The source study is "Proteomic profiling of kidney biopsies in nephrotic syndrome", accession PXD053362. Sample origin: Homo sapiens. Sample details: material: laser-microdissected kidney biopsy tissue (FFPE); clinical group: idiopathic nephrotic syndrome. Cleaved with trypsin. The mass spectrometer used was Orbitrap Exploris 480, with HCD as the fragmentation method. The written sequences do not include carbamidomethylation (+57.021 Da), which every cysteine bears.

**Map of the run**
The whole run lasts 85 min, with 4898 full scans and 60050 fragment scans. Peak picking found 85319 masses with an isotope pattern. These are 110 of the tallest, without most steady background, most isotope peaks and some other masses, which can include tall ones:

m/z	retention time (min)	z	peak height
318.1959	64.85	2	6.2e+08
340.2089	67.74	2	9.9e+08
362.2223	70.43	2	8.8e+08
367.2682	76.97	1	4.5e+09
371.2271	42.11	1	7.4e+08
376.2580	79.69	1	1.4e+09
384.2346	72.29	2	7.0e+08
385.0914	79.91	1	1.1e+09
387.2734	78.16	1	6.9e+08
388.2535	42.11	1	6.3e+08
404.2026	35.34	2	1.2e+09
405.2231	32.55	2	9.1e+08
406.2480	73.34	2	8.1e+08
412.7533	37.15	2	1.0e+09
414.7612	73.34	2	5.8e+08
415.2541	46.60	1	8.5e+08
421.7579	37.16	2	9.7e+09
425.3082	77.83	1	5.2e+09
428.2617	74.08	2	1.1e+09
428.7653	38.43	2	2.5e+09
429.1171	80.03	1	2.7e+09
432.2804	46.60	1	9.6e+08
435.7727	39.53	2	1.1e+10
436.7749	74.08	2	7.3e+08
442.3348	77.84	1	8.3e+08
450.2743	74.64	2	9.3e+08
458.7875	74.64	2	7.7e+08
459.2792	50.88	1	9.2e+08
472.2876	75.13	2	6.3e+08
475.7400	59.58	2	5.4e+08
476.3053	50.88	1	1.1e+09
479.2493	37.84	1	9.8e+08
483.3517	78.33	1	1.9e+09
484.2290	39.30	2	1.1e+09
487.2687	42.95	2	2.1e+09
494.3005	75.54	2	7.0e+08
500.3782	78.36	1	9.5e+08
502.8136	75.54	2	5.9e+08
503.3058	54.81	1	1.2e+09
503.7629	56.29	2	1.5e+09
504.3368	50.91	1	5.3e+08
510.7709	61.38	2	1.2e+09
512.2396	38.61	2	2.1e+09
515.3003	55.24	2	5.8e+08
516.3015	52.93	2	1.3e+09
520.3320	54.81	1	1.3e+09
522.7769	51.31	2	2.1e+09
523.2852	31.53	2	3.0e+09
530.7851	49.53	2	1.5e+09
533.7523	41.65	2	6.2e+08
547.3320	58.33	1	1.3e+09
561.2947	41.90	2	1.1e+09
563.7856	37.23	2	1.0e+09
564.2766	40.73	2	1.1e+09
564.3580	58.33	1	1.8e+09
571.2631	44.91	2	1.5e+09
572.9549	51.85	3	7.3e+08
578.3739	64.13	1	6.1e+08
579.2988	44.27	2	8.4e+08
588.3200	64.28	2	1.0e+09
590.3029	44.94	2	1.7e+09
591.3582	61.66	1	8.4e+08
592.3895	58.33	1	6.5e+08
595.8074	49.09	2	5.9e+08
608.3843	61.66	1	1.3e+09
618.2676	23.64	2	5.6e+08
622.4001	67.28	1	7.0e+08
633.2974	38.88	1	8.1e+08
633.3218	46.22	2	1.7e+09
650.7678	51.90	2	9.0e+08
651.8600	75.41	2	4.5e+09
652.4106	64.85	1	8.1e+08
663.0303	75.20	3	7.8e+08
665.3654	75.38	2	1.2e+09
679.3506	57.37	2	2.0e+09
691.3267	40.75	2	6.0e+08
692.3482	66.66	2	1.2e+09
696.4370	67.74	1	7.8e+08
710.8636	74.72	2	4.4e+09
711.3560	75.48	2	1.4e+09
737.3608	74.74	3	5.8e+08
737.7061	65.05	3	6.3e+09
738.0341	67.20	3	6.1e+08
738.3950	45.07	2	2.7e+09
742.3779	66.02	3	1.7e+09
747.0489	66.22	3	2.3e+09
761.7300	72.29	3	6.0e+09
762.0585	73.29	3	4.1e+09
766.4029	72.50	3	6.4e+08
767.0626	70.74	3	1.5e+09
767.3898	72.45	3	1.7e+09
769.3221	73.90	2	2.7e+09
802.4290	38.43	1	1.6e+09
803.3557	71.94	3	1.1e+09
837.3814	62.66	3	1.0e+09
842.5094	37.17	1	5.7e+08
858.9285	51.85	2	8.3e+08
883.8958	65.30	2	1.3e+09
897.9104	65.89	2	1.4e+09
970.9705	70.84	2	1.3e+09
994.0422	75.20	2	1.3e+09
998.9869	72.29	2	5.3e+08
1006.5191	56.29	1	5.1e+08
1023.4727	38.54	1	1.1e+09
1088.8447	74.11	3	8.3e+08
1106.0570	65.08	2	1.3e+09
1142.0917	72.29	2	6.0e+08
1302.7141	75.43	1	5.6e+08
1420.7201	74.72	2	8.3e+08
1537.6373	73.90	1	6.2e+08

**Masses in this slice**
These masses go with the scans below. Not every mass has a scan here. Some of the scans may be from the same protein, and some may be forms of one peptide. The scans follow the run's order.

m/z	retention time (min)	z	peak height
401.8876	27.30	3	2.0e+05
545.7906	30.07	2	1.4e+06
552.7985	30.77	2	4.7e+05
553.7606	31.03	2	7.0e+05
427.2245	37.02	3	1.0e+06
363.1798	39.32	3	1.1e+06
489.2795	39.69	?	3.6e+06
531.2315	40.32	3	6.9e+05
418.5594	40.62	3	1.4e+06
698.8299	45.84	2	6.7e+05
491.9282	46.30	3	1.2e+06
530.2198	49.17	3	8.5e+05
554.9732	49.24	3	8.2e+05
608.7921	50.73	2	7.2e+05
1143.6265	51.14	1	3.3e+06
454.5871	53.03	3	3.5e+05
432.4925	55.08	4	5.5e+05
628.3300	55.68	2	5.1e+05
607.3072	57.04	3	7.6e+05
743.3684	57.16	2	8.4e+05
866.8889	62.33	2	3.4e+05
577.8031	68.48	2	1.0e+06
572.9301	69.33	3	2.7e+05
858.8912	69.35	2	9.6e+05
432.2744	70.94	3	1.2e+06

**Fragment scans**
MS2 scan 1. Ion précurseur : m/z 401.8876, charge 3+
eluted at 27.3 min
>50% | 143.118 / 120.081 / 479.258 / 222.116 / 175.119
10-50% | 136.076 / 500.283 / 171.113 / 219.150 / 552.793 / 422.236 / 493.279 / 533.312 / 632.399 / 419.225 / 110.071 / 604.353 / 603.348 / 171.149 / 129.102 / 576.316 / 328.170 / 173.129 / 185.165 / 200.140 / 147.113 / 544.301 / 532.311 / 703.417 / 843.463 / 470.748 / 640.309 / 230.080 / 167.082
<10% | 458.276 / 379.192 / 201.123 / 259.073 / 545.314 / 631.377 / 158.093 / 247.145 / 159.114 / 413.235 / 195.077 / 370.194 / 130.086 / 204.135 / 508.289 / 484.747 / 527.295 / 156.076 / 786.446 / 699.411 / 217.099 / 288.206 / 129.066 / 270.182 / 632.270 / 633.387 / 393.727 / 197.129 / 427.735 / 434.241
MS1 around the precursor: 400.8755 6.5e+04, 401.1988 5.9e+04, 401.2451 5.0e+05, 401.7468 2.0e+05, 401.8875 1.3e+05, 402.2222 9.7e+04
Ranked matches:
1) VFNGSGK(+14.02)PIDR: 0.85
2) another sequence or form: 0.15
Ion assignments:
120.081 → Imm-F
158.093 → y1-NH3
175.119 → y1
219.150 → a2
247.145 → b2
393.727 → y7 2+
413.235 → y8-H2O 2+
422.236 → y8 2+
470.748 → y9-NH3 2+
479.258 → y9 2+
500.283 → y4
552.793 → y10 2+
699.411 → y6
786.446 → y7
843.463 → y8

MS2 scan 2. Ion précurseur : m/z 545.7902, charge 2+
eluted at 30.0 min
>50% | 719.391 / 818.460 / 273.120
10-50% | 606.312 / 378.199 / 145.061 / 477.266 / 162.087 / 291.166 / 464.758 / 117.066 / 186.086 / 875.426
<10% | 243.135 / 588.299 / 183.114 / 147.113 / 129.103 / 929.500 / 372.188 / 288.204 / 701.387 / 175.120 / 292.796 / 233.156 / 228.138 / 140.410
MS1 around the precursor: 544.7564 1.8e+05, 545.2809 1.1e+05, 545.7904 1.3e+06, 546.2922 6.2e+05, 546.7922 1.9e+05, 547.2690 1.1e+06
Ranked matches:
1) SGQVLEVSGSK: 0.99
Ion assignments:
117.066 → a2
129.103 → y1-H2O
145.061 → b2
147.113 → y1
186.086 → int GQ
243.135 → int LE
273.120 → b3
291.166 → y3
372.188 → b4
378.199 → y4
464.758 → y9-H2O 2+
477.266 → y5
588.299 → y6-H2O
606.312 → y6
701.387 → y7-H2O
719.391 → y7
818.460 → y8
929.500 → y9-NH3

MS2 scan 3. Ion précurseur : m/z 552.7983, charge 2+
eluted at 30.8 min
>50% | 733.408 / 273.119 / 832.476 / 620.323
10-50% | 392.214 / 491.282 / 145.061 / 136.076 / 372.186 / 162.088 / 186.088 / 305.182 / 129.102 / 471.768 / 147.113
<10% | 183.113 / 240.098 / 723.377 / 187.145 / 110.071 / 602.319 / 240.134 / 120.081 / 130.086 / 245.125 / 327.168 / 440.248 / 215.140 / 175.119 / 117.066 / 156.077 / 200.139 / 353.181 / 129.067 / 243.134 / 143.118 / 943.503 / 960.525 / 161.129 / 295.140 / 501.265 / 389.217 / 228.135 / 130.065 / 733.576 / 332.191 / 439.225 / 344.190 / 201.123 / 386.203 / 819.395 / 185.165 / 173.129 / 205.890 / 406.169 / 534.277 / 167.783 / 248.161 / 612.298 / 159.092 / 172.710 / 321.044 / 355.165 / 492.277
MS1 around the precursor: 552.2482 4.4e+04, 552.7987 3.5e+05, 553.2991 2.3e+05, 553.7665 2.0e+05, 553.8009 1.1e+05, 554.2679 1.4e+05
Ranked matches: not identified

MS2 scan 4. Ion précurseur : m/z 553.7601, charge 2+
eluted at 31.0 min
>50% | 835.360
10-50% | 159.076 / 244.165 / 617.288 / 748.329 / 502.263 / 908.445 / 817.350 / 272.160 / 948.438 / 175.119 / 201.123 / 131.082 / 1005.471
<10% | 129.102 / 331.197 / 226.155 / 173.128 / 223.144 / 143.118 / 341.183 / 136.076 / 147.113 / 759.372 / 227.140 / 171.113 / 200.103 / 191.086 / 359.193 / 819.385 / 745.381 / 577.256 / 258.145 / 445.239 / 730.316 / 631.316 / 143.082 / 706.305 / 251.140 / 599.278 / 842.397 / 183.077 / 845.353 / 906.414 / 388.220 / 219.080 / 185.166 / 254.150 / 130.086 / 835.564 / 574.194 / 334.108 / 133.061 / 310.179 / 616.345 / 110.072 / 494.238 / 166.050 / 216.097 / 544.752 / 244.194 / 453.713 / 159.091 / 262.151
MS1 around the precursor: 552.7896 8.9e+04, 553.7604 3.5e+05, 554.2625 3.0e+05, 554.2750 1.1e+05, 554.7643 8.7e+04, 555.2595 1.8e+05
Ranked matches:
1) TGLSMDGGGSPK: 0.99
Ion assignments:
129.102 → y1-H2O
130.086 → y1-NH3
131.082 → a2
143.118 → int GL-CO
147.113 → y1
159.076 → b2
171.113 → int GL
173.128 → int LS-CO
191.086 → int SM-CO
201.123 → int LS
219.080 → int SM
226.155 → y2-H2O
227.140 → y2-NH3
244.165 → y2
254.150 → b3-H2O
258.145 → int GLS
272.160 → b3
331.197 → y3
334.108 → int SMD
341.183 → b4-H2O
359.193 → b4
388.220 → y4
445.239 → y5
502.263 → y6
544.752 → precursor-H2O 2+
599.278 → y7-H2O
617.288 → y7
730.316 → y8-H2O
748.329 → y8
817.350 → y9-H2O
835.360 → y9
845.353 → b10-H2O
948.438 → y10
1005.471 → y11

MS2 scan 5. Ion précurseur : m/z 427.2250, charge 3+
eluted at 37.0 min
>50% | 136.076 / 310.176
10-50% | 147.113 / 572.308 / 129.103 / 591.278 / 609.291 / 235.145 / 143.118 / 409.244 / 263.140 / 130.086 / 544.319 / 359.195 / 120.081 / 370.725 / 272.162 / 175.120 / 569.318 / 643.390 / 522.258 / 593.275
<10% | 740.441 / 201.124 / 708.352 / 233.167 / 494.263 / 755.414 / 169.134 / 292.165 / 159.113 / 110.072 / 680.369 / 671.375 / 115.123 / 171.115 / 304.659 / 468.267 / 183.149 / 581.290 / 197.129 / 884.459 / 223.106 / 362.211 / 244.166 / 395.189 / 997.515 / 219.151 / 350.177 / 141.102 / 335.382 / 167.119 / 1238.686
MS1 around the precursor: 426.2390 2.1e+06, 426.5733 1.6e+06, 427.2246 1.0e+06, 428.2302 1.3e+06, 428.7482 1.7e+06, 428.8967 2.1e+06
Ranked matches:
1) K(+14.02)ESYSVYVYK: 0.85
2) KE(+14.02)SYSVYVYK: 0.05
Ion assignments, assuming the first:
115.123 → a1
129.103 → y1-H2O
130.086 → y1-NH3
136.076 → Imm-Y
147.113 → y1
235.145 → int VY-CO
244.166 → a2
263.140 → int VY
272.162 → b2
292.165 → y2-H2O
310.176 → y2
359.195 → b3
362.211 → int VYV
409.244 → y3
494.263 → a4
522.258 → b4
572.308 → y4
581.290 → a5
591.278 → b5-H2O
609.291 → b5
671.375 → y5
708.352 → b6

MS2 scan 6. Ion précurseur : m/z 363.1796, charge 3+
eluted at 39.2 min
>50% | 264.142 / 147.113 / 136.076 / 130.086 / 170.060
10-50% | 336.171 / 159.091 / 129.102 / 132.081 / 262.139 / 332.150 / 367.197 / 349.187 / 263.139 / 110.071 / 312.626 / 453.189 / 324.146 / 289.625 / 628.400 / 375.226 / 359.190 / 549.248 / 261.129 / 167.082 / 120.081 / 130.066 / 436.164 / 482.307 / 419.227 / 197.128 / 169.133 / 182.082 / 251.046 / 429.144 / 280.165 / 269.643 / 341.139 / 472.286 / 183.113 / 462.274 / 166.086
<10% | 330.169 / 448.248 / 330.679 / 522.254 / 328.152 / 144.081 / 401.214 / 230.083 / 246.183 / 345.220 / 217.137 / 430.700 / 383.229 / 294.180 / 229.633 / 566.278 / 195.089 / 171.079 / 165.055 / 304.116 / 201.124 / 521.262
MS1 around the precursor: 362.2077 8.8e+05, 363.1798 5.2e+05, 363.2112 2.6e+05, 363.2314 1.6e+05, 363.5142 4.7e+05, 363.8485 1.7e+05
Ranked matches:
1) WHELM(+15.99)LDK: 0.99
Ion assignments:
110.071 → Imm-H
129.102 → y1-H2O
130.086 → y1-NH3
147.113 → y1
159.091 → Imm-W
262.139 → y2
324.146 → b2
375.226 → y3
453.189 → b3
522.254 → y4
566.278 → b4

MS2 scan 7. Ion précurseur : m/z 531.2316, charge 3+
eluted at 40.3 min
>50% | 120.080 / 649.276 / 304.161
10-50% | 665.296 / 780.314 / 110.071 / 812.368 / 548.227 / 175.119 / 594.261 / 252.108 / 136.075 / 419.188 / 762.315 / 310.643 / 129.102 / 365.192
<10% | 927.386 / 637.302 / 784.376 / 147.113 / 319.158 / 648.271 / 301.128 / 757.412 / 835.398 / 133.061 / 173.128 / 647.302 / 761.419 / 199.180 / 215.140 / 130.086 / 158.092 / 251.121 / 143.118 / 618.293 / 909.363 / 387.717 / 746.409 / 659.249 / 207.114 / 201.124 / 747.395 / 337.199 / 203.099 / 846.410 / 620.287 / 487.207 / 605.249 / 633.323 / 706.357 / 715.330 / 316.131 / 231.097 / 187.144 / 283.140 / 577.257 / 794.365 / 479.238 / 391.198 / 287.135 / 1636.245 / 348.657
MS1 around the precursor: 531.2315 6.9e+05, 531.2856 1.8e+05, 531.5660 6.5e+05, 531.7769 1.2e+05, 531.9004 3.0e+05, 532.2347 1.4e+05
Ranked matches:
1) GGHINDAFMTEDER: 0.99
Ion assignments:
110.071 → Imm-H
120.080 → Imm-F
158.092 → y1-NH3
175.119 → y1
231.097 → int TE
252.108 → b3
287.135 → y2-NH3
304.161 → y2
337.199 → a4
365.192 → b4
419.188 → y3
479.238 → b5
548.227 → y4
594.261 → b6
605.249 → y10-H2O 2+
637.302 → a7
648.271 → b7-NH3
649.276 → y5
665.296 → b7
762.315 → y6-H2O
780.314 → y6
784.376 → a8
794.365 → b8-H2O
812.368 → b8
909.363 → y7-H2O
927.386 → y7

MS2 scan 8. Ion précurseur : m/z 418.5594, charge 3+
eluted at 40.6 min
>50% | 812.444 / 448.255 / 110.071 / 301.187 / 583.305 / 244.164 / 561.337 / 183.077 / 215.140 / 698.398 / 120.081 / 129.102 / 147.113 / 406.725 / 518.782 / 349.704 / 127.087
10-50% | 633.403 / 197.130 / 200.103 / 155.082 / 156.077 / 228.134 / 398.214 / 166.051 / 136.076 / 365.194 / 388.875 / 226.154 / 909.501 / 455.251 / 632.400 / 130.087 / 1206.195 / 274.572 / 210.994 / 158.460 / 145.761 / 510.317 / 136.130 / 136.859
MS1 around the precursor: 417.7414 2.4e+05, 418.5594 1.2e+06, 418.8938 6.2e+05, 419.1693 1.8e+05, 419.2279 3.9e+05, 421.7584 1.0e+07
Ranked matches:
1) AQEINHLFGPK: 0.99
Ion assignments:
110.071 → Imm-H
120.081 → Imm-F
127.087 → int GP-CO
129.102 → y1-H2O
130.087 → y1-NH3
147.113 → y1
155.082 → int GP
183.077 → b2-NH3
200.103 → b2
226.154 → y2-H2O
228.134 → int IN
244.164 → y2
301.187 → y3
349.704 → y6 2+
365.194 → int INH
398.214 → y7-NH3 2+
406.725 → y7 2+
448.255 → y4
518.782 → y9-H2O 2+
561.337 → y5
583.305 → y10-NH3 2+
698.398 → y6
812.444 → y7

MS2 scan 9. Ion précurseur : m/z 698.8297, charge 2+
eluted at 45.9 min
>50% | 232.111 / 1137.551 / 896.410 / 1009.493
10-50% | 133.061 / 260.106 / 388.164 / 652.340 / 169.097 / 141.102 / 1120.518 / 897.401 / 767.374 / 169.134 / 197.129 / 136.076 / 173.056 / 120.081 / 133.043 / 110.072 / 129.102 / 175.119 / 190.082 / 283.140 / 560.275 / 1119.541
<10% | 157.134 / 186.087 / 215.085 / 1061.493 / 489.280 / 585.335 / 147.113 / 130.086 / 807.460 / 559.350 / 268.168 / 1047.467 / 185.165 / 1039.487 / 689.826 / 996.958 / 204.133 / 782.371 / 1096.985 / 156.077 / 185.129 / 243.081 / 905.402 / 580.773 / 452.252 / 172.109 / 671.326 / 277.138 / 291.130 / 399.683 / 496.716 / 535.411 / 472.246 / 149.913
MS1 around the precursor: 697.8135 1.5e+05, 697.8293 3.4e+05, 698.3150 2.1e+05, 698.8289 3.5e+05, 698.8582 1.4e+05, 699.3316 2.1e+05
Ranked matches:
1) CVQIEDYSQVR: 0.99
Ion assignments:
133.043 → a1
136.076 → Imm-Y
175.119 → y1
232.111 → a2
260.106 → b2
388.164 → b3
472.246 → y4-NH3
489.280 → y4
560.275 → y9-H2O 2+
652.340 → y5
689.826 → precursor-H2O 2+
767.374 → y6
896.410 → y7
1009.493 → y8
1119.541 → y9-H2O
1120.518 → y9-NH3
1137.551 → y9

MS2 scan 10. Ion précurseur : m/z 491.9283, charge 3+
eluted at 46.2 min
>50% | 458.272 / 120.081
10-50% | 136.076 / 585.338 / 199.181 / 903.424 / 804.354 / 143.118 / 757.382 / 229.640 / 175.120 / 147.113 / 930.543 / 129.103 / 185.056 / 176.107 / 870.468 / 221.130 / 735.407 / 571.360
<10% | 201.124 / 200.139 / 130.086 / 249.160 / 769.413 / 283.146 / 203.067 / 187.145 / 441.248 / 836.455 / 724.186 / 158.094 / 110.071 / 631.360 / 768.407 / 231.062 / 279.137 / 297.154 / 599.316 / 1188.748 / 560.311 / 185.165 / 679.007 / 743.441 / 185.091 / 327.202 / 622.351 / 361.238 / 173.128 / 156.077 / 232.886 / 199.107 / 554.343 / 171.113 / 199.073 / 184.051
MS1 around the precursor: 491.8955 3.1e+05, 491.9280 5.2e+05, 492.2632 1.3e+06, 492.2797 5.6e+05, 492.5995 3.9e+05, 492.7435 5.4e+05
Ranked matches:
1) DDNGK(+14.02)PYVLPSVR: 0.80
2) another sequence or form: 0.20
Ion assignments:
136.076 → Imm-Y
158.094 → y1-NH3
175.120 → y1
185.091 → int PS
200.139 → int GK(+14.02)
203.067 → a2
221.130 → y4-NH3 2+
229.640 → y4 2+
231.062 → b2
327.202 → y6-NH3 2+
441.248 → y4-NH3
458.272 → y4
571.360 → y5
804.354 → b7
903.424 → b8
930.543 → y8

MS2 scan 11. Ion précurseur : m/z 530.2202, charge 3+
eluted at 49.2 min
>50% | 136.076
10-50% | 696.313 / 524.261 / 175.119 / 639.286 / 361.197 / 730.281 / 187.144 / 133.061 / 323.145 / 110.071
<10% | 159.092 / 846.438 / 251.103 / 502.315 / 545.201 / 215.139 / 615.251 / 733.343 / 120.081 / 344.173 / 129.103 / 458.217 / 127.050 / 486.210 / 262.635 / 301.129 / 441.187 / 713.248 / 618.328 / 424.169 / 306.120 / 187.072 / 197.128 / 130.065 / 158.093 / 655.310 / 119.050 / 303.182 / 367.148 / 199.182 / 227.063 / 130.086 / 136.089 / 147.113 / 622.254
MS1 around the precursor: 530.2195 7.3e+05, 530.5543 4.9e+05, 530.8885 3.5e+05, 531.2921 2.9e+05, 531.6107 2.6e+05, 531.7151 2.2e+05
Ranked matches:
1) ANHYEDYGDYWR: 0.99
Ion assignments:
110.071 → Imm-H
136.076 → Imm-Y
158.093 → a2
159.092 → Imm-W
175.119 → y1
262.635 → y3 2+
301.129 → int HY
306.120 → b3-NH3
323.145 → b3
344.173 → y2-NH3
361.197 → y2
458.217 → a4
486.210 → b4
524.261 → y3
545.201 → int HYED
615.251 → b5
622.254 → y4-NH3
639.286 → y4
696.313 → y5
713.248 → b6-NH3
730.281 → b6

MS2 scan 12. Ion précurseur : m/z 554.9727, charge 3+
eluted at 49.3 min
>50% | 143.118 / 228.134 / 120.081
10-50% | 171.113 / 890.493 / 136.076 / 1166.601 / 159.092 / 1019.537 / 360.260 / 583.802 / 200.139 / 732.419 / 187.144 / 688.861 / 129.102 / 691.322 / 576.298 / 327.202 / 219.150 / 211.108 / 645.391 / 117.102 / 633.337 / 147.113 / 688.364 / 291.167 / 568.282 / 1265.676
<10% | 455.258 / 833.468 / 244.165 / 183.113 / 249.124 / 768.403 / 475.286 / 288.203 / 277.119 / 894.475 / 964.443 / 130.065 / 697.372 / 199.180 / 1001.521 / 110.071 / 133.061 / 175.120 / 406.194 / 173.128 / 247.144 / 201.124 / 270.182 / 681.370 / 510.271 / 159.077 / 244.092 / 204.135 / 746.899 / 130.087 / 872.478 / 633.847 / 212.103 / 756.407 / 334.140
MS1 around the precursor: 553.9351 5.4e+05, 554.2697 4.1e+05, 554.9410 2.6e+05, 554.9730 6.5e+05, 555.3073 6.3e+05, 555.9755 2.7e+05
Ranked matches:
1) AVVQVFEGTSGIDAK(+14.02)K: 0.85
2) another sequence or form: 0.15
Ion assignments:
120.081 → Imm-F
129.102 → y1-H2O
130.087 → y1-NH3
143.118 → a2
147.113 → y1
159.077 → int GT
171.113 → b2
200.139 → int VQ-CO
219.150 → int VF-CO
228.134 → int VQ
247.144 → int VF
249.124 → int FE-CO
270.182 → b3
277.119 → int FE
327.202 → int VVQ
334.140 → int FEG
360.260 → y3
475.286 → y4
510.271 → y10 2+
583.802 → y11 2+
633.337 → y12 2+
645.391 → y6
688.364 → y13-H2O 2+
688.861 → y13-NH3 2+
697.372 → y13 2+
732.419 → y7
746.899 → y14 2+
833.468 → y8
872.478 → y9-H2O
890.493 → y9
1001.521 → y10-H2O
1019.537 → y10
1166.601 → y11
1265.676 → y12

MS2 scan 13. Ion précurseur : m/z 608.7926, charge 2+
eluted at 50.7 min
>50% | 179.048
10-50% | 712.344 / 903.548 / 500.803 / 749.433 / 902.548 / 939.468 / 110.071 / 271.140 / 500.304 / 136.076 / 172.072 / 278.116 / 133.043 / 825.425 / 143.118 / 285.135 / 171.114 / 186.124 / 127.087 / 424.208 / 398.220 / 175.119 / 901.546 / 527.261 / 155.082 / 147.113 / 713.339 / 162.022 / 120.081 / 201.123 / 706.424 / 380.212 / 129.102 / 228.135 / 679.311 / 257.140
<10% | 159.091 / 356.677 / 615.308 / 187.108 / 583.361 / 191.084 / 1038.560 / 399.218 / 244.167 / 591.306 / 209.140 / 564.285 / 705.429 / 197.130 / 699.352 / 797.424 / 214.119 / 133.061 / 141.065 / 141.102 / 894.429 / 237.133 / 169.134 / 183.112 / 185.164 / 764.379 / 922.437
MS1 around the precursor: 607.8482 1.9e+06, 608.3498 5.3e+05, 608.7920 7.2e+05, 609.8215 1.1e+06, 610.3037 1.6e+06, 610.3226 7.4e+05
Ranked matches:
1) HFIEQGINVC: 0.99
Ion assignments:
110.071 → Imm-H
120.081 → Imm-F
133.043 → Imm-C(cam)
179.048 → y1
257.140 → a2
278.116 → y2
285.135 → b2
356.677 → b6 2+
380.212 → b3-H2O
398.220 → b3
527.261 → b4
712.344 → b6
825.425 → b7
922.437 → b8-NH3
939.468 → b8

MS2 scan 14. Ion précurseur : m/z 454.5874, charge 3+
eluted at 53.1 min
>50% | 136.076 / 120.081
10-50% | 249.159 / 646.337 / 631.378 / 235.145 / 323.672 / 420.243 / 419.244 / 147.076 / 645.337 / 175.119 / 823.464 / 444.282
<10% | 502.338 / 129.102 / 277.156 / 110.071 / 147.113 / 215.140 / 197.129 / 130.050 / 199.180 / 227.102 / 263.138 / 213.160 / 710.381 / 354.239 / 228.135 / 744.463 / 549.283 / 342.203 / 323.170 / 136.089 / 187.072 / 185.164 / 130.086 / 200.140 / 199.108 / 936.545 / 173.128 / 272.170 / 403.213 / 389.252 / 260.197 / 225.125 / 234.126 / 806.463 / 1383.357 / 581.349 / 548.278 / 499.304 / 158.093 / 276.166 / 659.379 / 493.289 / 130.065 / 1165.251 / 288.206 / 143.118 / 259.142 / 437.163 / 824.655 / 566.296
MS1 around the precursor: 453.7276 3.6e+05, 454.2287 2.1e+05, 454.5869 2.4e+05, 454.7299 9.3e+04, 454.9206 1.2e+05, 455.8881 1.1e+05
Ranked matches:
1) YVYLIEHPSLK: 0.98
Ion assignments:
110.071 → Imm-H
129.102 → y1-H2O
130.086 → y1-NH3
136.076 → Imm-Y
147.113 → y1
235.145 → a2
260.197 → y2
263.138 → b2
444.282 → y4
581.349 → y5
710.381 → y6
823.464 → y7
936.545 → y8

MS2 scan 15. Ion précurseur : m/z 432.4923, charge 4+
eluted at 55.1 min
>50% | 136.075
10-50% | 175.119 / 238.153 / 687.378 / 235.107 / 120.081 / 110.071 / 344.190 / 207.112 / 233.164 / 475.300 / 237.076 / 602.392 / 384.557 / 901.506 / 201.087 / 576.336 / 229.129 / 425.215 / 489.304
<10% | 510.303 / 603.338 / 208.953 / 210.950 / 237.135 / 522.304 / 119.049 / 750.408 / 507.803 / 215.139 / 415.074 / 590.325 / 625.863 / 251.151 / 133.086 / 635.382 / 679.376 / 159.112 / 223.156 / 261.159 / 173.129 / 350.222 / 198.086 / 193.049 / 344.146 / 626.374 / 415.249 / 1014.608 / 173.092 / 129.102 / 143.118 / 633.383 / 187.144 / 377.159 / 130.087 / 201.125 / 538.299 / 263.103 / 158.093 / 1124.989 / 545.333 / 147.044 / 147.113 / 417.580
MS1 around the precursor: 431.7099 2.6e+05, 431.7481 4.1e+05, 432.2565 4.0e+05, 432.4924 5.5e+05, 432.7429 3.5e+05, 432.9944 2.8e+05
Ranked matches:
1) YAEIVHLTLPDGTK(+14.02)R: 0.85
2) another sequence or form: 0.15
Ion assignments:
110.071 → Imm-H
136.075 → Imm-Y
158.093 → y1-NH3
173.092 → int AE-CO
175.119 → y1
187.144 → int LT-CO
201.087 → int AE
201.125 → y3-NH3 2+
207.112 → a2
215.139 → int LT
223.156 → int HL-CO
235.107 → b2
237.135 → int VH
238.153 → y4 2+
251.151 → int HL
344.190 → y6 2+
384.557 → y10 3+
417.580 → y11 3+
475.300 → y4
507.803 → y9 2+
576.336 → y10 2+
590.325 → y5
625.863 → y11 2+
687.378 → y6
901.506 → y8
1014.608 → y9

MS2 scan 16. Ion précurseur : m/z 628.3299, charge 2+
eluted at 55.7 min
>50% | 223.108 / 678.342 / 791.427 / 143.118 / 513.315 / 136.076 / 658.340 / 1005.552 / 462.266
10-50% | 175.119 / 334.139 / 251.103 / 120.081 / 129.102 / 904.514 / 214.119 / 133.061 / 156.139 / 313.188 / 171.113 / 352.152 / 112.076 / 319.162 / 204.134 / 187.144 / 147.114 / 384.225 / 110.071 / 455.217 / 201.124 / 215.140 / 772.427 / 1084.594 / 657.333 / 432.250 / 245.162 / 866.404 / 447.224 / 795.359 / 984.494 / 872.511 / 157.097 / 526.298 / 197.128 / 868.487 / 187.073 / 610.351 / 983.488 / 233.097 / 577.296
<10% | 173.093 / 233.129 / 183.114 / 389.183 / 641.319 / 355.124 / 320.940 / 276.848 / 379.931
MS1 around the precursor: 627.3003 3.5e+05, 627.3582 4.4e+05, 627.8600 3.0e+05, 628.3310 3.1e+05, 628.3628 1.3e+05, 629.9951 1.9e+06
Ranked matches:
1) SYTLLTDSSIR: 0.99
Ion assignments:
136.076 → Imm-Y
175.119 → y1
183.114 → int SI-H2O
187.144 → int TL-CO
197.128 → int TL-H2O
201.124 → int SI
215.140 → int TL
223.108 → a2
251.103 → b2
334.139 → b3-H2O
352.152 → b3
447.224 → b4-H2O
462.266 → y4
577.296 → y5
678.342 → y6
791.427 → y7
904.514 → y8
1005.552 → y9

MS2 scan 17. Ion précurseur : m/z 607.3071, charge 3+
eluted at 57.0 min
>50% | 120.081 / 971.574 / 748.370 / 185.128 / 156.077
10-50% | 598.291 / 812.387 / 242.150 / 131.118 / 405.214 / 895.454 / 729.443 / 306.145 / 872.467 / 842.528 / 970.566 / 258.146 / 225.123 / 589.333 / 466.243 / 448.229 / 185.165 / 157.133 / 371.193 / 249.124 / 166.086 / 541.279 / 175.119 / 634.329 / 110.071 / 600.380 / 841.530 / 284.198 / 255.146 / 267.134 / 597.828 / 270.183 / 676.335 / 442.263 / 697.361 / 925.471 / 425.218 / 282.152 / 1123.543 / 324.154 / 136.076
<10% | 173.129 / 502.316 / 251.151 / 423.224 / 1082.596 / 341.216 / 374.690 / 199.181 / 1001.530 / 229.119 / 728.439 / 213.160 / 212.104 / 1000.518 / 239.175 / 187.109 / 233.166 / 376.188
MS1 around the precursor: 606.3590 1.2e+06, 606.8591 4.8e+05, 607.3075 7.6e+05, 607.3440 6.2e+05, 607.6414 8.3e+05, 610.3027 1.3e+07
Ranked matches:
1) LHGGTPANFLDVGGGATVH: 0.99
Ion assignments:
110.071 → Imm-H
120.081 → Imm-F
156.077 → y1
251.151 → b2
255.146 → y2
282.152 → b6 2+
374.690 → b8 2+
376.188 → int FLD
448.229 → b9 2+
466.243 → b5
541.279 → y6
598.291 → y7
634.329 → b7
697.361 → y8
748.370 → b8
812.387 → y9
895.454 → b9
925.471 → y10
1123.543 → b11

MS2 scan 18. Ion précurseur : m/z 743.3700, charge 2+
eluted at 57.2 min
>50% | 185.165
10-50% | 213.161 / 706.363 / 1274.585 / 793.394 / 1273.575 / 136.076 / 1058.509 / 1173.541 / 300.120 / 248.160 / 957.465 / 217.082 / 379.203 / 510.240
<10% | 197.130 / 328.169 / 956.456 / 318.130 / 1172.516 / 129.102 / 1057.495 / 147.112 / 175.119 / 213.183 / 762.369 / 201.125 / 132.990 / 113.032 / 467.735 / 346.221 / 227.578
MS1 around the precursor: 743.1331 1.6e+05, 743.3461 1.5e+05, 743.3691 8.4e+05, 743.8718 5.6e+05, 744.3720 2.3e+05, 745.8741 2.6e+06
Ranked matches:
1) LVTDTYSPVMMTK: 0.99
Ion assignments:
129.102 → y1-H2O
136.076 → Imm-Y
147.112 → y1
185.165 → a2
197.130 → int PV
201.125 → int VT
213.161 → b2
217.082 → int TD
248.160 → y2
300.120 → int TDT-H2O
318.130 → int TDT
328.169 → int PVM
379.203 → y3
510.240 → y4
706.363 → y6
762.369 → b7-H2O
793.394 → y7
956.456 → y8
1057.495 → y9
1172.516 → y10
1273.575 → y11

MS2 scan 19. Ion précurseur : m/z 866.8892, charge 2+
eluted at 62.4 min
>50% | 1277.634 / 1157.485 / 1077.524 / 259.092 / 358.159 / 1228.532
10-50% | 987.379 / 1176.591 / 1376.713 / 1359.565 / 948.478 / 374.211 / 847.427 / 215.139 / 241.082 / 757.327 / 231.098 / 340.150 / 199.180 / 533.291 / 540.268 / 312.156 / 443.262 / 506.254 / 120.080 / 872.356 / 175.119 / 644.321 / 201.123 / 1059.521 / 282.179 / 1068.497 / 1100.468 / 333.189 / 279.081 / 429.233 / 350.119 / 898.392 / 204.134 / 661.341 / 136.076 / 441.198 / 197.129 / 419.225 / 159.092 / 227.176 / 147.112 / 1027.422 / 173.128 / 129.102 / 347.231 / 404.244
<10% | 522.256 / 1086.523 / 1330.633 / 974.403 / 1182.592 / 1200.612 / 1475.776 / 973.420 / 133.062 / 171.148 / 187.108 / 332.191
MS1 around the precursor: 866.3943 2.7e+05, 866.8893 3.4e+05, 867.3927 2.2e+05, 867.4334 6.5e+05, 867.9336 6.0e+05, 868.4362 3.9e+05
Ranked matches:
1) LLM(+15.99)MAGIDDCYTSAR: 0.99
Ion assignments:
136.076 → Imm-Y
175.119 → y1
199.180 → a2
227.176 → b2
333.189 → y3
350.119 → int M(+15.99)MA
374.211 → b3
757.327 → y6
872.356 → y7
987.379 → y8
1100.468 → y9
1157.485 → y10
1228.532 → y11
1359.565 → y12
Looks chimeric with: EEVVTVETWQEGSLK [z=2] - y1 147.112, b2 259.092, y3 347.231, b3 358.159, y5 533.291, y7 847.427, y8 948.478, y9 1077.524, y10 1176.591, y11 1277.634, y12 1376.713, y13 1475.776

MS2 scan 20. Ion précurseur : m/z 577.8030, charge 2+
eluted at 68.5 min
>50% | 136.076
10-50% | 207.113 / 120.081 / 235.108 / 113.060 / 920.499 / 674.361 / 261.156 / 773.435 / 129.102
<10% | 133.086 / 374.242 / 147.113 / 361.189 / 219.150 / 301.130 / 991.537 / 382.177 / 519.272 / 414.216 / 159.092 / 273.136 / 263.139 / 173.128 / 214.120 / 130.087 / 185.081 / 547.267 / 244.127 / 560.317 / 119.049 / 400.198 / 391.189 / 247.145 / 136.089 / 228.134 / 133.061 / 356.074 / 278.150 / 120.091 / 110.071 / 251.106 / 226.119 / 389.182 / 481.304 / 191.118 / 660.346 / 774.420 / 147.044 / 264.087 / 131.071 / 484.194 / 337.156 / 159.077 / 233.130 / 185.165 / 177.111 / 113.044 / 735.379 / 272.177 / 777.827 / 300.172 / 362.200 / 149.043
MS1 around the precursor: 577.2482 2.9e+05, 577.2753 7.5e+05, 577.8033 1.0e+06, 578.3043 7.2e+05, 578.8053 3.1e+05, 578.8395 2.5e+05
Ranked matches:
1) YAFVNWINK: 0.99
Ion assignments:
120.081 → Imm-F
129.102 → y1-H2O
130.087 → y1-NH3
136.076 → Imm-Y
147.113 → y1
159.092 → Imm-W
207.113 → a2
214.120 → int VN
219.150 → int FV-CO
228.134 → int IN
235.108 → b2
244.127 → y2-NH3
247.145 → int FV
261.156 → y2
272.177 → int WI-CO
273.136 → int NW-CO
300.172 → int WI
301.130 → int NW
361.189 → int FVN
374.242 → y3
382.177 → b3
400.198 → int VNW
414.216 → int NWI
547.267 → int FVNW
560.317 → y4
674.361 → y5
773.435 → y6
920.499 → y7
991.537 → y8

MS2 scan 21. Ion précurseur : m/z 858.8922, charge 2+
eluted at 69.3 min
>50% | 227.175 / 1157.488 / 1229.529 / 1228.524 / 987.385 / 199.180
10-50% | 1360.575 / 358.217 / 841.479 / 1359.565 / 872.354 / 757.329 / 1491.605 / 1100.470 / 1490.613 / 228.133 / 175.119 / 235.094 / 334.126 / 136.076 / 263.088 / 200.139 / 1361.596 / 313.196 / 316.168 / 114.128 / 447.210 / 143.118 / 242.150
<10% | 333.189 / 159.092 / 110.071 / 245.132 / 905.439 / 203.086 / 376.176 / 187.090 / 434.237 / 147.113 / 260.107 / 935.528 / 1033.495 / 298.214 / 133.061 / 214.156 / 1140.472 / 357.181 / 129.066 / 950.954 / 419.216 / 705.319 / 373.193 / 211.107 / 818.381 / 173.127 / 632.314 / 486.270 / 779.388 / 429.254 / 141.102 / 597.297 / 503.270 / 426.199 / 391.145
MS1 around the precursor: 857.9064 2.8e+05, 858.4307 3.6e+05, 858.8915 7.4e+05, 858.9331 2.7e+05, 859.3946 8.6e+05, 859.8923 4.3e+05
Compared with scan 19, this peptide measures about 15.99 Da lighter. The peaks in common include scan 19's y3, y6, y7, y8, y9, y10, y11 and y12. Moved by the same mass: that scan's b3 to 358.217.
Ranked matches:
1) LLMMAGIDDCYTSAR: 0.99
Ion assignments:
129.066 → int AG
136.076 → Imm-Y
175.119 → y1
199.180 → a2
203.086 → int MA
227.175 → b2
235.094 → int MM-CO
242.150 → int AGI
245.132 → int LM
260.107 → int MAG
263.088 → int MM
333.189 → y3
334.126 → int MMA
358.217 → b3
373.193 → int MAGI
391.145 → int MMAG
434.237 → y4
447.210 → int LMMA
597.297 → y5
757.329 → y6
872.354 → y7
987.385 → y8
1100.470 → y9
1140.472 → y10-NH3
1157.488 → y10
1228.524 → y11
1229.529 → y11 isotope
1359.565 → y12
1360.575 → y12 isotope
1490.613 → y13
1491.605 → y13 isotope

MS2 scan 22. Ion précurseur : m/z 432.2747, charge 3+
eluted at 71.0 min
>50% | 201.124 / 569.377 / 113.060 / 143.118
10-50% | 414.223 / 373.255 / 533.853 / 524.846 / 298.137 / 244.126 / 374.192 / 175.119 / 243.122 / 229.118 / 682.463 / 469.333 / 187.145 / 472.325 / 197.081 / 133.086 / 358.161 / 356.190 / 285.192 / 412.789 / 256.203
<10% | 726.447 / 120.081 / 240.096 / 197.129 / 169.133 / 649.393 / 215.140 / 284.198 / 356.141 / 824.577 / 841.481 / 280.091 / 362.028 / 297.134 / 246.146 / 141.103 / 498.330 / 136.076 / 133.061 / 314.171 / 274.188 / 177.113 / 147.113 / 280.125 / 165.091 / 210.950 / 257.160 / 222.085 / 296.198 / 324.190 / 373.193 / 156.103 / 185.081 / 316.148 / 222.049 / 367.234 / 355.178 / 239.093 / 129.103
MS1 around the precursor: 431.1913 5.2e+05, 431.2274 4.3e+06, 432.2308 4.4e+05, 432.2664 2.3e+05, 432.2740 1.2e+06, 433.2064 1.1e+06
Ranked matches:
1) DLEIK(+14.02)IPVVVR: 0.90
Ion assignments:
169.133 → int PV-CO
175.119 → y1
197.129 → int PV
201.124 → a2
229.118 → b2
256.203 → int IK(+14.02)
257.160 → y2-NH3
274.188 → y2
285.192 → y5 2+
296.198 → int PVV
358.161 → b3
373.255 → y3
412.789 → y7 2+
469.333 → y8 2+
472.325 → y4
498.330 → int LEIK(+14.02)
524.846 → y9-H2O 2+
533.853 → y9 2+
569.377 → y5
682.463 → y6
726.447 → b6
824.577 → y7

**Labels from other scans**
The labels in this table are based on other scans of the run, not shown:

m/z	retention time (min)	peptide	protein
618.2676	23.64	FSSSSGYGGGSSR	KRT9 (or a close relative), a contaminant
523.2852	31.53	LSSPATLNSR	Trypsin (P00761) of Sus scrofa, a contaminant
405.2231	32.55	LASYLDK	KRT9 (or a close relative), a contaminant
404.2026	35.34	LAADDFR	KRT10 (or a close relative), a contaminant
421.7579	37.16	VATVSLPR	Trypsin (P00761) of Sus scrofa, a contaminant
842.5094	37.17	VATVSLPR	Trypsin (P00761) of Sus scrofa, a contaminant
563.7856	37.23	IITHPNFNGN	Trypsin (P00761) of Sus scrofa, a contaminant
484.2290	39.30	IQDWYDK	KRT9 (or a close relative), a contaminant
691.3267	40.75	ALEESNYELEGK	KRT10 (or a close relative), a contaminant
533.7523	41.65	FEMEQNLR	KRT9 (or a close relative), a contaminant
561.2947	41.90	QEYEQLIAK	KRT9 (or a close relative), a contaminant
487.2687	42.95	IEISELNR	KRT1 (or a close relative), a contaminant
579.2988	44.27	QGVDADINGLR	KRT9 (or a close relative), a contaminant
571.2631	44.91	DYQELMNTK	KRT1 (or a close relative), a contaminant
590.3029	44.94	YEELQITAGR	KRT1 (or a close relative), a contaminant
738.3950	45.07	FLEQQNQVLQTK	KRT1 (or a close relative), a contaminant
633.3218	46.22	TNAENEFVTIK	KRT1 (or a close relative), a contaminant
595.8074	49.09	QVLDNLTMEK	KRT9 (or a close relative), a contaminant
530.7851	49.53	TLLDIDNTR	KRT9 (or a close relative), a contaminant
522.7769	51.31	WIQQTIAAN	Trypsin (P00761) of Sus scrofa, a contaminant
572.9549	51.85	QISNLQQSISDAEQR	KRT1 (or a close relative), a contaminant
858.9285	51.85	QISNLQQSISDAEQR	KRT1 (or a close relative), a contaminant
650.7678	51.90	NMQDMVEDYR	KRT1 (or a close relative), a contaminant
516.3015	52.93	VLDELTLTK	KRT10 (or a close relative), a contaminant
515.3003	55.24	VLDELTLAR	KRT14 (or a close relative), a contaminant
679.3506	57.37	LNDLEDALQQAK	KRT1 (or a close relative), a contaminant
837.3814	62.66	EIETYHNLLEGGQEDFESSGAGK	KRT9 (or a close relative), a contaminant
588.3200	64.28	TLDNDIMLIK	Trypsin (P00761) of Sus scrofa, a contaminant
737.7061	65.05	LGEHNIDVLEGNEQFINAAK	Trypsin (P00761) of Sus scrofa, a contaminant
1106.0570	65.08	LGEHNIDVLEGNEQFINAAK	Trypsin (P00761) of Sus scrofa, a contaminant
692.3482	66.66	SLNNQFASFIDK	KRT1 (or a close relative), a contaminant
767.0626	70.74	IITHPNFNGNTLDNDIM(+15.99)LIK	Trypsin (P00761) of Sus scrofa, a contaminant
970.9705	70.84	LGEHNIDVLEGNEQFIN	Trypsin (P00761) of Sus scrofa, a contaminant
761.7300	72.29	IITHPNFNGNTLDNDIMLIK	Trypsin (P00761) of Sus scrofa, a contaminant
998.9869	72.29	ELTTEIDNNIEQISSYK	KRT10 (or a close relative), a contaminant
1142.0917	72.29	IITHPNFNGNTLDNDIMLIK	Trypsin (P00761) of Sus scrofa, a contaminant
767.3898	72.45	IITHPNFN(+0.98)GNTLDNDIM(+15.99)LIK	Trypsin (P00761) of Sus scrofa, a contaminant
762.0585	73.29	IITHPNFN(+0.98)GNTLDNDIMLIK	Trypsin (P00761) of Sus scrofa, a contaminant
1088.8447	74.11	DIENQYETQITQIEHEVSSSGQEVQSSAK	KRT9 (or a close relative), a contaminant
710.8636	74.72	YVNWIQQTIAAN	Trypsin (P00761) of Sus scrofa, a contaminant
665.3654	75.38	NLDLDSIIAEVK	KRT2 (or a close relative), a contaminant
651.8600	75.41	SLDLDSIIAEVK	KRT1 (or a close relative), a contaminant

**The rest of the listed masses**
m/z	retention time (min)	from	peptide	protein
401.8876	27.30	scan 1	VFNGSGK(+14.02)PIDR	ATP6V1B2
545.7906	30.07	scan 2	SGQVLEVSGSK	ATP6V1B2
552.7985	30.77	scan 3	unlabelled	-
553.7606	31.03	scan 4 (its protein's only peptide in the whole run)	TGLSMDGGGSPK	FXYD2 (rests on one peptide)
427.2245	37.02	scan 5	K(+14.02)ESYSVYVYK (site uncertain)	H2BC5 (or a close relative)
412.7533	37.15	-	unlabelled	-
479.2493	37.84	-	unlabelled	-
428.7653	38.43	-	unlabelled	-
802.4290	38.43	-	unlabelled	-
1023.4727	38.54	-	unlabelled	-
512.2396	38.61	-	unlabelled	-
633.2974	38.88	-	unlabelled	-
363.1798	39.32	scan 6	WHELM(+15.99)LDK	ASAH1
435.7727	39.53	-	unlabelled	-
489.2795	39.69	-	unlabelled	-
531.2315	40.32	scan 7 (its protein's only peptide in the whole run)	GGHINDAFMTEDER	CLTRN (rests on one peptide)
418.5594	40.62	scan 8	AQEINHLFGPK	ASPA
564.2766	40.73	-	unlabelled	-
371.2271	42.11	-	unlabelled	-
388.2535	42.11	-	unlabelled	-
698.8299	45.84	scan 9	CVQIEDYSQVR	XPNPEP2
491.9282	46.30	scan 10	DDNGK(+14.02)PYVLPSVR (uncertain)	GOT2, if the peptide is right
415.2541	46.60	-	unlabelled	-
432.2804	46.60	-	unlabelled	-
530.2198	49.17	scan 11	ANHYEDYGDYWR	ACE2
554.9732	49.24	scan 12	AVVQVFEGTSGIDAK(+14.02)K	ATP6V1B2
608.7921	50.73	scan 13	HFIEQGINVC	GOT2
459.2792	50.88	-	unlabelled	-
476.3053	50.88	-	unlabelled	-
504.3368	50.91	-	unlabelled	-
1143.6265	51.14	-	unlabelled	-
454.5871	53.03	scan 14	YVYLIEHPSLK	ASPA
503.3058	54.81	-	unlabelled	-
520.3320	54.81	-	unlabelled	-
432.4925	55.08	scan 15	YAEIVHLTLPDGTK(+14.02)R	ATP6V1B2
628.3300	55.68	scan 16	SYTLLTDSSIR	XPNPEP2
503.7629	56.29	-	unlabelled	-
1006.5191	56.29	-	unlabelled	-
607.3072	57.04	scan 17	LHGGTPANFLDVGGGATVH	SUCLA2
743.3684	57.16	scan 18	LVTDTYSPVMMTK	XPNPEP2
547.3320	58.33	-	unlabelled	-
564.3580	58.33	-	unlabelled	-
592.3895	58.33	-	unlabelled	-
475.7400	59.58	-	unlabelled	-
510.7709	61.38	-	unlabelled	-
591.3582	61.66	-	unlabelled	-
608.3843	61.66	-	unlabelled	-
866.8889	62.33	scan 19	LLM(+15.99)MAGIDDCYTSAR	RPS2
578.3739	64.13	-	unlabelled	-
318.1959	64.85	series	probably a PEG-type polymer or detergent, in a series with steps of C2H4O	-
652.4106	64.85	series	probably a PEG-type polymer or detergent, in a series with steps of C2H4O	-
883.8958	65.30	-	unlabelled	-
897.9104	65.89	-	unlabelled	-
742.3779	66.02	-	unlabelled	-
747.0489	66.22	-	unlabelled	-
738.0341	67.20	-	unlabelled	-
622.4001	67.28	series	probably a PEG-type polymer or detergent, in a series with steps of C2H4O	-
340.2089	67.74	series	probably a PEG-type polymer or detergent, in a series with steps of C2H4O	-
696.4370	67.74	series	probably a PEG-type polymer or detergent, in a series with steps of C2H4O	-
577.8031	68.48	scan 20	YAFVNWINK	PLS3 (or a close relative)
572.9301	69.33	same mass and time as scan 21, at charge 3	LLMMAGIDDCYTSAR	RPS2
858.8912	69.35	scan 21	LLMMAGIDDCYTSAR	RPS2
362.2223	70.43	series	probably a PEG-type polymer or detergent, in a series with steps of C2H4O	-
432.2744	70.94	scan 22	DLEIK(+14.02)IPVVVR	SUCLA2
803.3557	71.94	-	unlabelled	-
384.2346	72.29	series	probably a PEG-type polymer or detergent, in a series with steps of C2H4O	-
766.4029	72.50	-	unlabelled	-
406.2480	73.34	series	probably a PEG-type polymer or detergent, in a series with steps of C2H4O	-
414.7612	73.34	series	probably a PEG-type polymer or detergent, in a series with steps of C2H4O	-
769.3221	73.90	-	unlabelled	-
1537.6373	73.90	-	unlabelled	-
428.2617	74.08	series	probably a PEG-type polymer or detergent, in a series with steps of C2H4O	-
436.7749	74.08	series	probably a PEG-type polymer or detergent, in a series with steps of C2H4O	-
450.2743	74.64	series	probably a PEG-type polymer or detergent, in a series with steps of C2H4O	-
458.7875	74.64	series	probably a PEG-type polymer or detergent, in a series with steps of C2H4O	-
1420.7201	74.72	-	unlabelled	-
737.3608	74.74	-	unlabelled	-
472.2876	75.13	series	probably a PEG-type polymer or detergent, in a series with steps of C2H4O	-
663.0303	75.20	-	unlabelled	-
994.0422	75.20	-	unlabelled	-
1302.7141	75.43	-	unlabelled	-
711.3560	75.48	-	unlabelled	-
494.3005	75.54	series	probably a PEG-type polymer or detergent, in a series with steps of C2H4O	-
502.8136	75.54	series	probably a PEG-type polymer or detergent, in a series with steps of C2H4O	-
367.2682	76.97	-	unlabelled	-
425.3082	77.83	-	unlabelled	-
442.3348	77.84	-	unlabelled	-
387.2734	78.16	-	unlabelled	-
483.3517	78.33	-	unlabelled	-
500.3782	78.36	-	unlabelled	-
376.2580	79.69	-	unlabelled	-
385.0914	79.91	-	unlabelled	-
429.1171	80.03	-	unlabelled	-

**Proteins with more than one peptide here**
- Scans 1, 2, 12 and 15: 4 peptides of V-type proton ATPase subunit B, brain isoform (ATP6V1B2, P21281). These scans cover residues 68-109 and 131-141 of its 511 residues.
- Scans 8 and 14: 2 peptides of Aspartoacylase (ASPA, P45381). These scans cover residues 93-103 and 153-163 of its 313 residues.
- Scans 9, 16 and 18: 3 peptides of Xaa-Pro aminopeptidase 2 (XPNPEP2, O43895). These scans cover residues 264-274, 299-309 and 342-354 of its 674 residues.
- Scans 17 and 22: 2 peptides of Succinate--CoA ligase [ADP-forming] subunit beta, mitochondrial (SUCLA2, Q9P2R7). These scans cover residues 337-355 and 397-407 of its 463 residues.